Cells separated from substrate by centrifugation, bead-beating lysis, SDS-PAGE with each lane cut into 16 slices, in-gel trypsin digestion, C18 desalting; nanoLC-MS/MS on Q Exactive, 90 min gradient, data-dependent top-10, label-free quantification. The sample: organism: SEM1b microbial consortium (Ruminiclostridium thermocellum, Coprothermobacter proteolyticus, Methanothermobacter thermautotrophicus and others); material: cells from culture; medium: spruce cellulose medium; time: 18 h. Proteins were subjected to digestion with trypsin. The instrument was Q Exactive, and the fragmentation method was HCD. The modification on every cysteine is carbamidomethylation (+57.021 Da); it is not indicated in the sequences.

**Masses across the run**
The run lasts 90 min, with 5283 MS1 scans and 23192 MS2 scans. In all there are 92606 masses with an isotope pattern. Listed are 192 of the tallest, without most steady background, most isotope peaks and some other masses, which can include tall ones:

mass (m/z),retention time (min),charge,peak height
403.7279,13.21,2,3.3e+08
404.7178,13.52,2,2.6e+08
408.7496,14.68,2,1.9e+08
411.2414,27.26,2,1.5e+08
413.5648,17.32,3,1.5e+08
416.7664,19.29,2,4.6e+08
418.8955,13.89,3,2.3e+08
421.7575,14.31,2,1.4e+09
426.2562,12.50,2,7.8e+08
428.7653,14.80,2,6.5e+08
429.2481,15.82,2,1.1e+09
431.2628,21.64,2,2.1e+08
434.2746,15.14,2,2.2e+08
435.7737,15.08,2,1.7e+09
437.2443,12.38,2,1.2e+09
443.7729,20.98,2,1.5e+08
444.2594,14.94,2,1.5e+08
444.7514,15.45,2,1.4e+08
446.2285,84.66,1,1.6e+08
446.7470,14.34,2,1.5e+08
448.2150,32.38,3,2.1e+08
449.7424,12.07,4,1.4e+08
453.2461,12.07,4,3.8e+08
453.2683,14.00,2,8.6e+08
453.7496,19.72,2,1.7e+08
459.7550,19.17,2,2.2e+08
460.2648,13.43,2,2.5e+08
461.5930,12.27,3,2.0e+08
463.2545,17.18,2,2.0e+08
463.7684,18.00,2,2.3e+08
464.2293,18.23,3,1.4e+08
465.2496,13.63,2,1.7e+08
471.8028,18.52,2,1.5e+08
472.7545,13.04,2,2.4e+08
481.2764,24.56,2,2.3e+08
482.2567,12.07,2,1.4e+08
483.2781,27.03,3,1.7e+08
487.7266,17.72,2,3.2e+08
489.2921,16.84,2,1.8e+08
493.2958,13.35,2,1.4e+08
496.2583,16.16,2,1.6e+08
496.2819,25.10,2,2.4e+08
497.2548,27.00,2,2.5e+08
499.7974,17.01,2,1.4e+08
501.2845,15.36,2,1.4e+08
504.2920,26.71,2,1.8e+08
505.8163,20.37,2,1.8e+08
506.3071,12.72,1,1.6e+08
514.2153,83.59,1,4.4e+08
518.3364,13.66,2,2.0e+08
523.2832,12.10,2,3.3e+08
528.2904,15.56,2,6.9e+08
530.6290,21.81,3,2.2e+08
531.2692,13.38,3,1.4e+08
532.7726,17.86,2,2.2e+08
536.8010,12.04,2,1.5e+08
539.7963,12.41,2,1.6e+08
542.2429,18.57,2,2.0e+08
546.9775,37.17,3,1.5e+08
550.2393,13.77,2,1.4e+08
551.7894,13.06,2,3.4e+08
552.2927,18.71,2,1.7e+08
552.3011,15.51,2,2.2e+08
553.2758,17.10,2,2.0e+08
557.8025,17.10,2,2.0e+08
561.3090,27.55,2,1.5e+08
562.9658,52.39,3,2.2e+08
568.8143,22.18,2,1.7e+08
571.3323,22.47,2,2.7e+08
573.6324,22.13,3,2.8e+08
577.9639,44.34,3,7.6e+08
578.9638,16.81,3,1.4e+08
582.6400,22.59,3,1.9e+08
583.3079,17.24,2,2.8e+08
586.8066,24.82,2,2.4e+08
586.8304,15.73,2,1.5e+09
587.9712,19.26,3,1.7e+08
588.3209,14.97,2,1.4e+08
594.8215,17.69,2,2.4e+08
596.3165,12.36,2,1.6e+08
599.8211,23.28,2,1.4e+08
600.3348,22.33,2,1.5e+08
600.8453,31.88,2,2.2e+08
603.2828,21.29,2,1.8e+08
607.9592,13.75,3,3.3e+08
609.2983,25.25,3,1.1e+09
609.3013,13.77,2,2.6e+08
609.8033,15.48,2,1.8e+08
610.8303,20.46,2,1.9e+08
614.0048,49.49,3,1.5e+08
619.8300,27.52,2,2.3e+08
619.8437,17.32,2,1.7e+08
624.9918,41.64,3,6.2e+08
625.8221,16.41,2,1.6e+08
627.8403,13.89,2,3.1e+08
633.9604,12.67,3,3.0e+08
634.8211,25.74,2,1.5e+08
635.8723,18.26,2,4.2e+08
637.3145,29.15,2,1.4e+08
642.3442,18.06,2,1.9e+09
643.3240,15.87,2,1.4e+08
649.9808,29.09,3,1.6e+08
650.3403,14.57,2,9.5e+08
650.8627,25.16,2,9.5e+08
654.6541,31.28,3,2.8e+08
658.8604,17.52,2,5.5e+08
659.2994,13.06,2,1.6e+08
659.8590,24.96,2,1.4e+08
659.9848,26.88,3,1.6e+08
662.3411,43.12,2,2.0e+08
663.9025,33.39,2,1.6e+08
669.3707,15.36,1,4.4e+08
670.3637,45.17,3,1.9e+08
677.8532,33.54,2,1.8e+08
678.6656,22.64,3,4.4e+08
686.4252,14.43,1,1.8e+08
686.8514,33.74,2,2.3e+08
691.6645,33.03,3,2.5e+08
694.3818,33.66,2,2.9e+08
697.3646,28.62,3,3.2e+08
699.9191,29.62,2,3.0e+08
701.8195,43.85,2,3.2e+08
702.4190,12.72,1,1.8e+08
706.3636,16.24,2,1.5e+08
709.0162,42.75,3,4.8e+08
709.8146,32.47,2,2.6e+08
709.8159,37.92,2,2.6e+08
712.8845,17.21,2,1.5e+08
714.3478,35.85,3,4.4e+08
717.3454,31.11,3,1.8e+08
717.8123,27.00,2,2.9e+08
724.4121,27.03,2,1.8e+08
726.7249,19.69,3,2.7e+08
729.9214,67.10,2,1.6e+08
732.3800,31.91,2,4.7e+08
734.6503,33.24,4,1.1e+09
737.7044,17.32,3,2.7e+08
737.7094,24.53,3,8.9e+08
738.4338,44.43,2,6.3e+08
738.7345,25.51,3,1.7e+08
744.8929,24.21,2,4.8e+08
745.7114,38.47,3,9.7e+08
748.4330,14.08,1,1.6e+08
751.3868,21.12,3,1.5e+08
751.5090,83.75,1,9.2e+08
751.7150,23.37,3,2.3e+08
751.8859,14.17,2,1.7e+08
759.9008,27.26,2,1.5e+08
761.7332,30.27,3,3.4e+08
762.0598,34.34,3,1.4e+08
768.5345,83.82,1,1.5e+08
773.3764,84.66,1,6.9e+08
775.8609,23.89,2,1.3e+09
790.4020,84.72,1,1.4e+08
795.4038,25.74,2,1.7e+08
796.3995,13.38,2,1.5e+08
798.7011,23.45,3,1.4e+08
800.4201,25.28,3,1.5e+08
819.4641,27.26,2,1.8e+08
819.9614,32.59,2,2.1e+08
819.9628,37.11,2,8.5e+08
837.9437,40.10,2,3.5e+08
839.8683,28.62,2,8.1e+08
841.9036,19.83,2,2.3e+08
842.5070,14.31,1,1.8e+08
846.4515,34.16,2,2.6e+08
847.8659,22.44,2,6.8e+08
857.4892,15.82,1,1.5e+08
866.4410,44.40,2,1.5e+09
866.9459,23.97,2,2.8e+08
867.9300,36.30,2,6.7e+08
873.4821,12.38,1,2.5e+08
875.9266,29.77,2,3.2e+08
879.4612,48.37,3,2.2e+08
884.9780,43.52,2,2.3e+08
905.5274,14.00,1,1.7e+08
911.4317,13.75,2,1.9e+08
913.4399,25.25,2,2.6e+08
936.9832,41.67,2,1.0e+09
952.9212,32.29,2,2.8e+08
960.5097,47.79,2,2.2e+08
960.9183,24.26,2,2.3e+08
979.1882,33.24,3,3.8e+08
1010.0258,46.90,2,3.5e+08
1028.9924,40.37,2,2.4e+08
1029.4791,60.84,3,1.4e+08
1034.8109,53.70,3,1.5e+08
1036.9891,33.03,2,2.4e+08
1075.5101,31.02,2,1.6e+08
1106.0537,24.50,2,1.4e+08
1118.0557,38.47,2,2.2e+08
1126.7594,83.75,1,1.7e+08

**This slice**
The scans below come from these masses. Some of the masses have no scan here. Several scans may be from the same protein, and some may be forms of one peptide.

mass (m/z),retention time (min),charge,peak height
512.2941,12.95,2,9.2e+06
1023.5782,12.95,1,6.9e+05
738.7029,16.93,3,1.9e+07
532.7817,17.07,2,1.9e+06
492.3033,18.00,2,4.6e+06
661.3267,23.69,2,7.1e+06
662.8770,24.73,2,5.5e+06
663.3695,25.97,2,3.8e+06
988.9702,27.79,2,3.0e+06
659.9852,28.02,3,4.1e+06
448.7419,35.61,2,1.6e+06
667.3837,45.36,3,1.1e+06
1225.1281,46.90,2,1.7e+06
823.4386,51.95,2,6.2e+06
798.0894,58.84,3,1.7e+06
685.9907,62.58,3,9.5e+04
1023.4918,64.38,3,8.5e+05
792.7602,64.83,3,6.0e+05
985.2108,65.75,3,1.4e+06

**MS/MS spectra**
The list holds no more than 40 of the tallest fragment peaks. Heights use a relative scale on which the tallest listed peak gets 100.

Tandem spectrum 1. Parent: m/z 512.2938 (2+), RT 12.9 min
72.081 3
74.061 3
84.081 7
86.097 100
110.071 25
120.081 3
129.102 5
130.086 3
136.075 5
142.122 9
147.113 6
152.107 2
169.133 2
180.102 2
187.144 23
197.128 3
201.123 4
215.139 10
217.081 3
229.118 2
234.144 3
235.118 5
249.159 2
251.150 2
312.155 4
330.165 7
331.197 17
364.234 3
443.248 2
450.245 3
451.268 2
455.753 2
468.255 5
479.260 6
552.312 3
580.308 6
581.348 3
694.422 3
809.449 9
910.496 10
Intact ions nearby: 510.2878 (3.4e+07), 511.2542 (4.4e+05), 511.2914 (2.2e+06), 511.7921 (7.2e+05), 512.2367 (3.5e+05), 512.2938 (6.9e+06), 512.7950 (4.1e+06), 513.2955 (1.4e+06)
Ions assigned:
y1: 147.113
y2: 234.144
y3: 331.197
y4: 468.255
y6: 694.422
y7: 809.449
y8: 910.496
y8²⁺: 455.753
b2: 215.139
b3: 330.165
b4: 443.248
y1-H2O: 129.102
y1-NH3: 130.086
y4-H2O: 450.245
b2-H2O: 197.128
b3-H2O: 312.155
a2: 187.144
internal DI-CO: 201.123
internal TD: 217.081
internal DI: 229.118
internal HP: 235.118
internal LH: 251.150
internal ILH: 364.234
internal DILH: 479.260
immonium T: 74.061
immonium K-NH3: 84.081
immonium L/I: 86.097
immonium H: 110.071
Putative peptide: ITDILHPSK (secure, 99%)
Protein: CheC, inhibitor of MCP methylation / FliN fusion protein (Cthe_0478, A3DCN7, Acetivibrio thermocellus)

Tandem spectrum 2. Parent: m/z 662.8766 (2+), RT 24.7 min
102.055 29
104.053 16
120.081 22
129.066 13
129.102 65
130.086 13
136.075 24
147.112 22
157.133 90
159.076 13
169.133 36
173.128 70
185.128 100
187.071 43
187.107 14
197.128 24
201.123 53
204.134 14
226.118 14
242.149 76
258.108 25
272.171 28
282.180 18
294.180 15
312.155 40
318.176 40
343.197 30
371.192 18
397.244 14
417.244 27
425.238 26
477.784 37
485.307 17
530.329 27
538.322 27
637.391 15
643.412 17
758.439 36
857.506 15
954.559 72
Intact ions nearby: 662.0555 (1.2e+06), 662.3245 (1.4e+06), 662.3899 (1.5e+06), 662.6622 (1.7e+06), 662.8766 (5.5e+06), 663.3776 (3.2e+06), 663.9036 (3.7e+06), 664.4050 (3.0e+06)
Ions assigned:
y1: 147.112
y2: 204.134
y3: 318.176
y4: 417.244
y5: 530.329
y6: 643.412
y7: 758.439
y8: 857.506
y9: 954.559
y9²⁺: 477.784
b2: 185.128
b3: 242.149
b4: 371.192
y1-H2O: 129.102
y1-NH3: 130.086
y2-NH3: 187.107
a2: 157.133
a4: 343.197
internal AG: 129.066
internal GE-CO: 159.076
internal PV-CO: 169.133
internal GE: 187.071
internal PV: 197.128
internal AGE: 258.108
internal PVD: 312.155
internal PVDI: 425.238
internal PVDIL: 538.322
internal PVDILV: 637.391
immonium E: 102.055
Putative peptide: LAGEPVDILVNGK (secure, 99%)
Protein: CheC, inhibitor of MCP methylation / FliN fusion protein (Cthe_0478, A3DCN7, Acetivibrio thermocellus)

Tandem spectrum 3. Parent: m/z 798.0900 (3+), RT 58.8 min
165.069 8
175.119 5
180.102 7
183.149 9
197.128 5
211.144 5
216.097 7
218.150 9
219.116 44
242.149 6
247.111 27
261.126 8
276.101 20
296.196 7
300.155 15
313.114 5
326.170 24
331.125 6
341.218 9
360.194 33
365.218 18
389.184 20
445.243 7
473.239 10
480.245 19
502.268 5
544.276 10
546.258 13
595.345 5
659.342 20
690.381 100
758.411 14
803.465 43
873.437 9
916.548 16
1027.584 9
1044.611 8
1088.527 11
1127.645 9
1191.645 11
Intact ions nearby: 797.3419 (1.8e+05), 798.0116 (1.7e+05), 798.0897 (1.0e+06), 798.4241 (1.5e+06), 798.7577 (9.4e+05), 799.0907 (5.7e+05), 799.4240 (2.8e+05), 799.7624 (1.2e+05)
Ions assigned:
y2: 218.150
y3: 365.218
y4: 480.245
y6: 690.381
y7: 803.465
y8: 916.548
y9: 1044.611
b2: 247.111
b3: 360.194
b5: 546.258
b6: 659.342
y9-NH3: 1027.584
b3-CH4SO: 296.196
b6-CH4SO: 595.345
a2: 219.116
internal LP-CO: 183.149
internal LP: 211.144
internal QL: 242.149
internal IGE: 300.155
internal PID: 326.170
internal PIDF: 473.239
internal PIDFA: 544.276
Putative peptide: M[Oxidation]VIGELIDSQ[Deamidated]IMQLLPIDFAK selected as M+1 (favoured, 75%); M[Oxidation]VIGELIDSQIMQLLPIDFAK selected as M+2 (outside chance, 10%)
The extra dalton could be deamidation or an isotope peak.
Protein: CheC, inhibitor of MCP methylation / FliN fusion protein (Cthe_0478, A3DCN7, Acetivibrio thermocellus)

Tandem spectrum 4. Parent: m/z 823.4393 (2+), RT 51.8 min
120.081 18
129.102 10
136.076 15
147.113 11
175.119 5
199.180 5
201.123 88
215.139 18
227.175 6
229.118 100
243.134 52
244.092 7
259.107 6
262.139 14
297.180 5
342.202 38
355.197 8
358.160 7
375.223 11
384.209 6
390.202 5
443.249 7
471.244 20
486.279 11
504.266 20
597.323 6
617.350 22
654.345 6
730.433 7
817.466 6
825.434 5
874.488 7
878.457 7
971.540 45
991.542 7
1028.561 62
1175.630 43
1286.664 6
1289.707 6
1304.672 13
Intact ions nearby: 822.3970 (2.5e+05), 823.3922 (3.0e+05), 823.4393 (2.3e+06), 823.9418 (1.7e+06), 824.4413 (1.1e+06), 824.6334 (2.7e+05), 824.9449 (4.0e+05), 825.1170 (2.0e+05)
Ions assigned:
y1: 147.113
y2: 262.139
y3: 375.223
y4: 504.266
y5: 617.350
y6: 730.433
y7: 817.466
y8: 874.488
y9: 971.540
y9²⁺: 486.279
y10: 1028.561
y11: 1175.630
y12: 1304.672
b2: 229.118
b3: 342.202
b4: 471.244
y1-H2O: 129.102
y12-H2O: 1286.664
a2: 201.123
a4: 443.249
internal IL-CO: 199.180
internal LE-CO: 215.139
internal IL: 227.175
internal LE: 243.134
internal PGSI: 355.197
internal ELD: 358.160
internal LEF: 390.202
internal PGSIIE: 597.323
immonium F: 120.081
Putative peptide: DILEFGPGSIIELDK (secure, 99%)
Protein: CheC, inhibitor of MCP methylation / FliN fusion protein (Cthe_0478, A3DCN7, Acetivibrio thermocellus)

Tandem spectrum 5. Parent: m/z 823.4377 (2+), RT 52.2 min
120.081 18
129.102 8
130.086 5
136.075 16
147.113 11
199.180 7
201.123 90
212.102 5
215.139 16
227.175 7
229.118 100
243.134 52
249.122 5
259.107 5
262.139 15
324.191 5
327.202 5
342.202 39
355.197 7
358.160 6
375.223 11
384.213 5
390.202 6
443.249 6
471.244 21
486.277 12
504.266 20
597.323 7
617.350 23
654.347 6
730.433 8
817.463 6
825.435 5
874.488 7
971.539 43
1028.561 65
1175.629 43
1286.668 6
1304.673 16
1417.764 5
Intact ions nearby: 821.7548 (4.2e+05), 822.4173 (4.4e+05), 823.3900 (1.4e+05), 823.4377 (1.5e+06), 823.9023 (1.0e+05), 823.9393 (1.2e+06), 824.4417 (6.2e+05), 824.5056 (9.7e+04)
Same precursor as scan 4 and at about the same time. Shared peaks include that scan's y6, y7, y8, y9, y9²⁺, y10, y11 and y12.
Ions assigned:
y1: 147.113
y2: 262.139
y3: 375.223
y4: 504.266
y5: 617.350
y6: 730.433
y7: 817.463
y8: 874.488
y9: 971.539
y9²⁺: 486.277
y10: 1028.561
y11: 1175.629
y12: 1304.673
y13: 1417.764
b2: 229.118
b3: 342.202
b4: 471.244
y1-H2O: 129.102
y1-NH3: 130.086
y12-H2O: 1286.668
b3-H2O: 324.191
a2: 201.123
a4: 443.249
internal IL-CO: 199.180
internal GPG: 212.102
internal LE-CO: 215.139
internal IL: 227.175
internal LE: 243.134
internal PGSI: 355.197
internal ELD: 358.160
internal LEF: 390.202
internal PGSIIE: 597.323
immonium F: 120.081
Putative peptide: DILEFGPGSIIELDK (secure, 99%)
Protein: CheC, inhibitor of MCP methylation / FliN fusion protein (Cthe_0478, A3DCN7, Acetivibrio thermocellus)

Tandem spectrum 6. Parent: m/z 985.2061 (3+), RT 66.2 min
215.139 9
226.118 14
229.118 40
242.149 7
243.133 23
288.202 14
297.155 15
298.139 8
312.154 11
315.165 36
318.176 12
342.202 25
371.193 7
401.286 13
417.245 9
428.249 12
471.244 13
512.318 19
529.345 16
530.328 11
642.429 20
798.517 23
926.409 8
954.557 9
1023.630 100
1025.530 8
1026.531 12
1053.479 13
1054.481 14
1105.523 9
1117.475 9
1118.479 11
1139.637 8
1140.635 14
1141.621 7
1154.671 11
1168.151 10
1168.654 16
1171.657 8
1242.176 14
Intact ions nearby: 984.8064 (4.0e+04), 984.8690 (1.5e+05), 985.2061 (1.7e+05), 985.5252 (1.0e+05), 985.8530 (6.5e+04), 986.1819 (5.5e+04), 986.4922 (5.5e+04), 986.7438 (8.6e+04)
Ions assigned:
y3: 318.176
y4: 417.245
y5: 530.328
y9: 954.557
b2: 229.118
b3: 342.202
b4: 471.244
internal LAG: 242.149
internal PVD: 312.154
internal LAGE: 371.193
internal DKLA: 428.249
Putative peptide: DILEFGPGSIIELDKLAGEPVDILVNGK selected as M+2 (probable, 90%)
Protein: CheC, inhibitor of MCP methylation / FliN fusion protein (Cthe_0478, A3DCN7, Acetivibrio thermocellus)

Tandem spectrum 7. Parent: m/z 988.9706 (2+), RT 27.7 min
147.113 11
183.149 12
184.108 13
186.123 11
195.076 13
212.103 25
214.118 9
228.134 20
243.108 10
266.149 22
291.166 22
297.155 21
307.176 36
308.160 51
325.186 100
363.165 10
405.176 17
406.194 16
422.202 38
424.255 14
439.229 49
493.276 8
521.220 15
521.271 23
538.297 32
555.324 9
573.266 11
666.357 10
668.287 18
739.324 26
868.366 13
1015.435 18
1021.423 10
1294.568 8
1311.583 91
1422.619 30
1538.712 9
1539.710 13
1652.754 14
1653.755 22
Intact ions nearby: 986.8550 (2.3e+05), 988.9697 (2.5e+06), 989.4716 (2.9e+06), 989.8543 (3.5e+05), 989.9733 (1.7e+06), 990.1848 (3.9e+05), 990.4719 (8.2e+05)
Ions assigned:
y1: 147.113
y3: 291.166
y4: 406.194
y5: 521.220
y6: 668.287
y7: 739.324
y8: 868.366
y9: 1015.435
y12: 1311.583
y14: 1538.712
y15: 1652.754
b2: 212.103
b3: 325.186
b4: 439.229
b5: 538.297
b6: 666.357
y13-NH3: 1422.619
b2-NH3: 195.076
b3-H2O: 307.176
b3-NH3: 308.160
b4-NH3: 422.202
b5-NH3: 521.271
a2: 184.108
internal NV-CO: 186.123
internal NV: 214.118
internal IN: 228.134
internal QPA: 297.155
internal QFE: 405.176
internal PINV: 424.255
internal PAQFE: 573.266
y14 13C: 1539.710
y15 13C: 1653.755
Putative peptide: NPINVQPAQFEAFDDGSK (secure, 99%)
Protein: CheC, inhibitor of MCP methylation / FliN fusion protein (Cthe_0478, A3DCN7, Acetivibrio thermocellus)

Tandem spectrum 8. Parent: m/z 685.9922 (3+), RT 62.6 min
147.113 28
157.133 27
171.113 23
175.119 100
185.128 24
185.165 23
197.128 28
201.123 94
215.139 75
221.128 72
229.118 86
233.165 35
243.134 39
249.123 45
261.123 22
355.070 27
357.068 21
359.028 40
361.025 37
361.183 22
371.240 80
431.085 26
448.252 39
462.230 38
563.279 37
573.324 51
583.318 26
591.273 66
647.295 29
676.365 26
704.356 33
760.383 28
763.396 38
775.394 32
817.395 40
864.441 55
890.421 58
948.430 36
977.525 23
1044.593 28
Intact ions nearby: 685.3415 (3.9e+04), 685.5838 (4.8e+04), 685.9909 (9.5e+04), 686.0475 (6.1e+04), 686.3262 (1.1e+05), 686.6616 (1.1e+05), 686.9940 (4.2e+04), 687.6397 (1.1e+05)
Ions assigned: no assignments
Putative peptide: no reliable match

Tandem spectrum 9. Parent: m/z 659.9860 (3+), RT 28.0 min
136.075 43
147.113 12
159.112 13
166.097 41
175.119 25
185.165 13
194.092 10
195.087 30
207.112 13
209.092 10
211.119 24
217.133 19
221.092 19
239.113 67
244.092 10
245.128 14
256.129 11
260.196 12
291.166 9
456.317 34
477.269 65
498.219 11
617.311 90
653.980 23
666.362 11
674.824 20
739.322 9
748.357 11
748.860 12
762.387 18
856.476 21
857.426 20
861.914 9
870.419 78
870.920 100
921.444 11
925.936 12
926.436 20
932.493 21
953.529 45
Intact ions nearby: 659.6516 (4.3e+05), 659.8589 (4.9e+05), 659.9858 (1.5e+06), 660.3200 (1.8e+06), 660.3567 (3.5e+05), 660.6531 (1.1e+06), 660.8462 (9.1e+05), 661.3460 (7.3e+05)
Ions assigned:
y1: 147.113
y3: 291.166
y7: 739.322
b6: 666.362
y4-NH3²⁺: 195.087
b2-H2O: 194.092
precursor-NH3³⁺: 653.980
Putative peptide: NPINVQPAQFEAFDDGSK selected as M+1 (uncertain, 45%); HTPFFNGYRPQFYFR selected as M+1 (outside chance, 10%); another sequence or form (uncertain, 45%)
The fragments do not clearly separate these candidates.
Protein: CheC, inhibitor of MCP methylation / FliN fusion protein (Cthe_0478, A3DCN7, Acetivibrio thermocellus), if the peptide is right

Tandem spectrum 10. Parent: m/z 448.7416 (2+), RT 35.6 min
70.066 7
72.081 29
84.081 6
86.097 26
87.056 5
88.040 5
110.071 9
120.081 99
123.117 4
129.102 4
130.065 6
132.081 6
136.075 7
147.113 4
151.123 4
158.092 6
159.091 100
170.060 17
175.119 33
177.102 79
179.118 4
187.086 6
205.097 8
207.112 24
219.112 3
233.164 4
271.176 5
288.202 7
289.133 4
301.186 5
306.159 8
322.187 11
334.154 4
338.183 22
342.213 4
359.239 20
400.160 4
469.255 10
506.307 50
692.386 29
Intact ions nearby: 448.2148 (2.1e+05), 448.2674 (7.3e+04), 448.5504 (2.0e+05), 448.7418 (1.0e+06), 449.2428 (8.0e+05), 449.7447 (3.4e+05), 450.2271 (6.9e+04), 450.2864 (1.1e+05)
Ions assigned:
y1: 175.119
y2: 288.202
y3: 359.239
y4: 506.307
y5: 692.386
b2: 205.097
y1-NH3: 158.092
y2-NH3: 271.176
y3-NH3: 342.213
y5-NH3²⁺: 338.183
b2-H2O: 187.086
a2: 177.102
internal FA: 219.112
internal FW-CO: 306.159
internal FW: 334.154
immonium L/I: 86.097
immonium F: 120.081
immonium W: 159.091
Putative peptide: GFWFALR (secure, 99%)
Protein: Binding-protein-dependent transport systems inner membrane component (Cthe_1019, A3DE72, Acetivibrio thermocellus)

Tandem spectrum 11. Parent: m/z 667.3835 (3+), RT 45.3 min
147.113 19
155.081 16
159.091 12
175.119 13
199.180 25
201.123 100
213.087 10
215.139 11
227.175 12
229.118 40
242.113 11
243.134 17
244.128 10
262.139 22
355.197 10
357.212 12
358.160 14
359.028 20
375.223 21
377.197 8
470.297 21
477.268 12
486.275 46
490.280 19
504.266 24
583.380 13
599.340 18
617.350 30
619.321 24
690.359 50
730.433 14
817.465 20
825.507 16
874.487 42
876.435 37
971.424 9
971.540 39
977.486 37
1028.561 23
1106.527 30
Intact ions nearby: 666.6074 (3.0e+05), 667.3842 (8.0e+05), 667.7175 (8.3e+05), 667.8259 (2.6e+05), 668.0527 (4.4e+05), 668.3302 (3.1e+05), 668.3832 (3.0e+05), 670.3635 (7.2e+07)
Against scan 4, this peptide measures about 354.26 Da heavier. Shared peaks include that scan's y4, y5, y6, y7, y8, y9, y9²⁺ and y10. Shifted by that mass: scan 4's b2 to 583.380 (b5 here), b4 to 825.507 (b7 here).
Ions assigned:
y1: 147.113
y2: 262.139
y3: 375.223
y4: 504.266
y5: 617.350
y6: 730.433
y7: 817.465
y8: 874.487
y9: 971.540
y9²⁺: 486.275
y10: 1028.561
b2: 227.175
b4: 470.297
b5: 583.380
b7: 825.507
y2-H2O: 244.128
y3-H2O: 357.212
y5-H2O: 599.340
y9-H2O²⁺: 477.268
a2: 199.180
internal GP: 155.081
internal SI: 201.123
internal LE-CO: 215.139
internal PGS: 242.113
internal LE: 243.134
internal PGSI: 355.197
Putative peptide: LIKDILEFGPGSIIELDK (secure, 99%)
Protein: CheC, inhibitor of MCP methylation / FliN fusion protein (Cthe_0478, A3DCN7, Acetivibrio thermocellus)
Apparently also in the isolation window: DIETWAEIMAR (2+, m/z 667.82): y1 175.119, b2 229.118, b3 358.160, y3 377.197, y4 490.280, y5 619.321, y6 690.359, y7 876.435, y8 977.486, y9 1106.527

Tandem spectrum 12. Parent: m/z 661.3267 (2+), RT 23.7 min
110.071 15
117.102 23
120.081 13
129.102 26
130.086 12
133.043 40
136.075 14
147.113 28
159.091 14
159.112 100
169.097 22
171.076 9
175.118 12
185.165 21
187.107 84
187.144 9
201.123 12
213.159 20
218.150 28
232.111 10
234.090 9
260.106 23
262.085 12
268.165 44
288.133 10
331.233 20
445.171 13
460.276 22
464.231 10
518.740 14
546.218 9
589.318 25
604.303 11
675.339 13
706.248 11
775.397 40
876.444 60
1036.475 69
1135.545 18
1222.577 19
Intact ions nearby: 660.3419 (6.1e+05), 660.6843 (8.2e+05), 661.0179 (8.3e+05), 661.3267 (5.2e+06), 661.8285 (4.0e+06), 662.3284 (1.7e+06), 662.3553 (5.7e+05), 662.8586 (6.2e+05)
Ions assigned:
y1: 147.113
y2: 218.150
y3: 331.233
y4: 460.276
y5: 589.318
y6: 775.397
y7: 876.444
y8: 1036.475
y8²⁺: 518.740
y9: 1135.545
y10: 1222.577
b2: 187.107
y1-H2O: 129.102
y1-NH3: 130.086
y2-NH3: 201.123
b2-H2O: 169.097
b3-H2O: 268.165
a2: 159.112
internal VC-CO: 232.111
internal CT-CO: 234.090
internal VC: 260.106
internal CT: 262.085
internal TW: 288.133
internal WEE: 445.171
internal TWEE: 546.218
immonium C(cam): 133.043
immonium W: 159.091
Putative peptide: VSVCTWEELAK (secure, 99%)
Protein: CheC, inhibitor of MCP methylation / FliN fusion protein (Cthe_0478, A3DCN7, Acetivibrio thermocellus)

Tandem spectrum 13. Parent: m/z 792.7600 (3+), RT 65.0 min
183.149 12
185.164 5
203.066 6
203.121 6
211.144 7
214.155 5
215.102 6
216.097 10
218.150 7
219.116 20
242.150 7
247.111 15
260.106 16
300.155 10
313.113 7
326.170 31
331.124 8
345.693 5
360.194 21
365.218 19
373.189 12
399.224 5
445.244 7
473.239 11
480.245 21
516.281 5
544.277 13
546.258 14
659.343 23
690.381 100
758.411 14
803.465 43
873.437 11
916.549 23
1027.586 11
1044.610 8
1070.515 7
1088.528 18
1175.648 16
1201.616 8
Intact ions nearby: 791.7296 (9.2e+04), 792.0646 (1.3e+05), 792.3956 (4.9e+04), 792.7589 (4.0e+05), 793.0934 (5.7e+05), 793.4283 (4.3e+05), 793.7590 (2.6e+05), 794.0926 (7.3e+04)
Ions assigned:
y2: 218.150
y3: 365.218
y4: 480.245
y6: 690.381
y6²⁺: 345.693
y7: 803.465
y8: 916.549
y9: 1044.610
y10: 1175.648
y9-NH3: 1027.586
b10-NH3: 1070.515
a2: 203.121
internal LP-CO: 183.149
internal DS: 203.066
internal LP: 211.144
internal QL-CO: 214.155
internal QL: 242.150
internal MQ: 260.106
internal IGE: 300.155
internal PID: 326.170
internal IMQ: 373.189
internal VIGE: 399.224
internal PIDF: 473.239
internal PIDFA: 544.277
Putative peptide: MVIGELIDSQ[Deamidated]IMQLLPIDFAK selected as M+1 (favoured, 65%); MVIGELIDSQIMQLLPIDFAK selected as M+2 (outside chance, 20%)
The extra dalton could be deamidation or an isotope peak.
Protein: CheC, inhibitor of MCP methylation / FliN fusion protein (Cthe_0478, A3DCN7, Acetivibrio thermocellus)

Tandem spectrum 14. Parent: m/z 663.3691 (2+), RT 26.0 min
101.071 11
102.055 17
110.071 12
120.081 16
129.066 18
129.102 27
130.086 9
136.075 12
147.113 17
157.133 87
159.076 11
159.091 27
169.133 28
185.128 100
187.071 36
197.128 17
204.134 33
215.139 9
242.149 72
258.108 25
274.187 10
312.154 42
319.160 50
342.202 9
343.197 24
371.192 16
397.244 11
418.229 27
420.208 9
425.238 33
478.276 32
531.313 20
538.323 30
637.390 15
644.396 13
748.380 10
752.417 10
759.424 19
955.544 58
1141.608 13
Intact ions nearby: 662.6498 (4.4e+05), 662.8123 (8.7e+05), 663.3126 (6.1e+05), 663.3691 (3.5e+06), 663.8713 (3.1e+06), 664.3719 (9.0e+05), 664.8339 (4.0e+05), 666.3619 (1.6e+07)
Compared with scan 2, the neutral mass is about 0.98 Da heavier. Shared peaks include scan 2's b2, b3, b4, y1 and y2. Moved by the same mass: scan 2's y3 to 319.160, y4 to 418.229, y5 to 531.313, y6 to 644.396, y7 to 759.424.
Ions assigned:
y1: 147.113
y2: 204.134
y3: 319.160
y4: 418.229
y5: 531.313
y6: 644.396
y7: 759.424
y9: 955.544
y9²⁺: 478.276
y11: 1141.608
b2: 185.128
b3: 242.149
b4: 371.192
y1-H2O: 129.102
y1-NH3: 130.086
a2: 157.133
a4: 343.197
internal AG-CO: 101.071
internal AG: 129.066
internal GE-CO: 159.076
internal PV-CO: 169.133
internal GE: 187.071
internal PV: 197.128
internal AGE: 258.108
internal PVD: 312.154
internal DIL: 342.202
internal PVDI: 425.238
internal PVDIL: 538.323
internal PVDILV: 637.390
immonium E: 102.055
Putative peptide: LAGEPVDILVN[Deamidated]GK (secure, 99%)
Protein: CheC, inhibitor of MCP methylation / FliN fusion protein (Cthe_0478, A3DCN7, Acetivibrio thermocellus)

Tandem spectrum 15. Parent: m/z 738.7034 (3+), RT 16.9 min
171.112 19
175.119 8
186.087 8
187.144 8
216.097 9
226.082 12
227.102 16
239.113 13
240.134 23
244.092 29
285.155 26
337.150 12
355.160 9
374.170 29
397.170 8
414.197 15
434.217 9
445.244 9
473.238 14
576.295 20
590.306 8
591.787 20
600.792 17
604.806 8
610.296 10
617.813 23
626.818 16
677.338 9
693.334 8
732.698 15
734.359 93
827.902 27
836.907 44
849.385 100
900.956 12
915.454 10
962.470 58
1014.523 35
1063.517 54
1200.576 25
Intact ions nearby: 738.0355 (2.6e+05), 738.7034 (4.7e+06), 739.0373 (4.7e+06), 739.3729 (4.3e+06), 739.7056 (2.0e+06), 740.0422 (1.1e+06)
Ions assigned: no assignments
Putative peptide: no confident match

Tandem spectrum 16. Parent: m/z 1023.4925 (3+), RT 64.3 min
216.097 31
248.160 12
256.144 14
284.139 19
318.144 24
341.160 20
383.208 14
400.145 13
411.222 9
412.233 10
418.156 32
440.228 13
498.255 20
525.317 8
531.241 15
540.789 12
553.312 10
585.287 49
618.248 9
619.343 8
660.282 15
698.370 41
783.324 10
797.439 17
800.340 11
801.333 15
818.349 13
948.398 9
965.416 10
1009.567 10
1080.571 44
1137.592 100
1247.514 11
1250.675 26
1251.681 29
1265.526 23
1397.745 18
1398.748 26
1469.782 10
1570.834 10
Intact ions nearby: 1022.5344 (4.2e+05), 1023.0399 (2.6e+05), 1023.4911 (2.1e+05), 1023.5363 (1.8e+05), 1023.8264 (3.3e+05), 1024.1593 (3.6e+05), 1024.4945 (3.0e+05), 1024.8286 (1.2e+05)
Ions assigned: no assignments
Putative peptide: not identified

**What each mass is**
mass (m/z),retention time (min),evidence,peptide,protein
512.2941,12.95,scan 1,ITDILHPSK,"CheC, inhibitor of MCP methylation / FliN fusion protein (A3DCN7)"
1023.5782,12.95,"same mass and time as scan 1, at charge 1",ITDILHPSK,"CheC, inhibitor of MCP methylation / FliN fusion protein (A3DCN7)"
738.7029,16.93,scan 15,unassigned,-
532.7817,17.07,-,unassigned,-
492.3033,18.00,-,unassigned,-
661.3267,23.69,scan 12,VSVCTWEELAK,"CheC, inhibitor of MCP methylation / FliN fusion protein (A3DCN7)"
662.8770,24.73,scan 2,LAGEPVDILVNGK,"CheC, inhibitor of MCP methylation / FliN fusion protein (A3DCN7)"
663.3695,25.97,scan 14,LAGEPVDILVN[Deamidated]GK,"CheC, inhibitor of MCP methylation / FliN fusion protein (A3DCN7)"
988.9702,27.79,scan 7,NPINVQPAQFEAFDDGSK,"CheC, inhibitor of MCP methylation / FliN fusion protein (A3DCN7)"
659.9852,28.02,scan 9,NPINVQPAQFEAFDDGSK selected as M+1 (only a guess),"CheC, inhibitor of MCP methylation / FliN fusion protein (A3DCN7), if the peptide is right"
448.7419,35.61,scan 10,GFWFALR,Binding-protein-dependent transport systems inner membrane component (A3DE72)
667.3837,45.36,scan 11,LIKDILEFGPGSIIELDK,"CheC, inhibitor of MCP methylation / FliN fusion protein (A3DCN7)"
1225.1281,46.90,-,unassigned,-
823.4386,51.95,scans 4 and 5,DILEFGPGSIIELDK,"CheC, inhibitor of MCP methylation / FliN fusion protein (A3DCN7)"
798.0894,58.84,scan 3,M[Oxidation]VIGELIDSQ[Deamidated]IMQLLPIDFAK selected as M+1 (uncertain),"CheC, inhibitor of MCP methylation / FliN fusion protein (A3DCN7)"
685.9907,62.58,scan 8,unassigned,-
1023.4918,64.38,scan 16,unassigned,-
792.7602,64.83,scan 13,MVIGELIDSQ[Deamidated]IMQLLPIDFAK selected as M+1 (uncertain),"CheC, inhibitor of MCP methylation / FliN fusion protein (A3DCN7)"
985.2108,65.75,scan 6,DILEFGPGSIIELDKLAGEPVDILVNGK selected as M+2,"CheC, inhibitor of MCP methylation / FliN fusion protein (A3DCN7)"

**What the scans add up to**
- Scans 1, 2, 3, 4, 5, 6, 7, 11, 12, 13 and 14: 8 peptides of CheC, inhibitor of MCP methylation / FliN fusion protein (Cthe_0478, A3DCN7, Acetivibrio thermocellus). These scans cover residues 69-79, 193-213, 303-320, 348-378 and 396-404 of its 406 residues. Scan 9 may belong here too.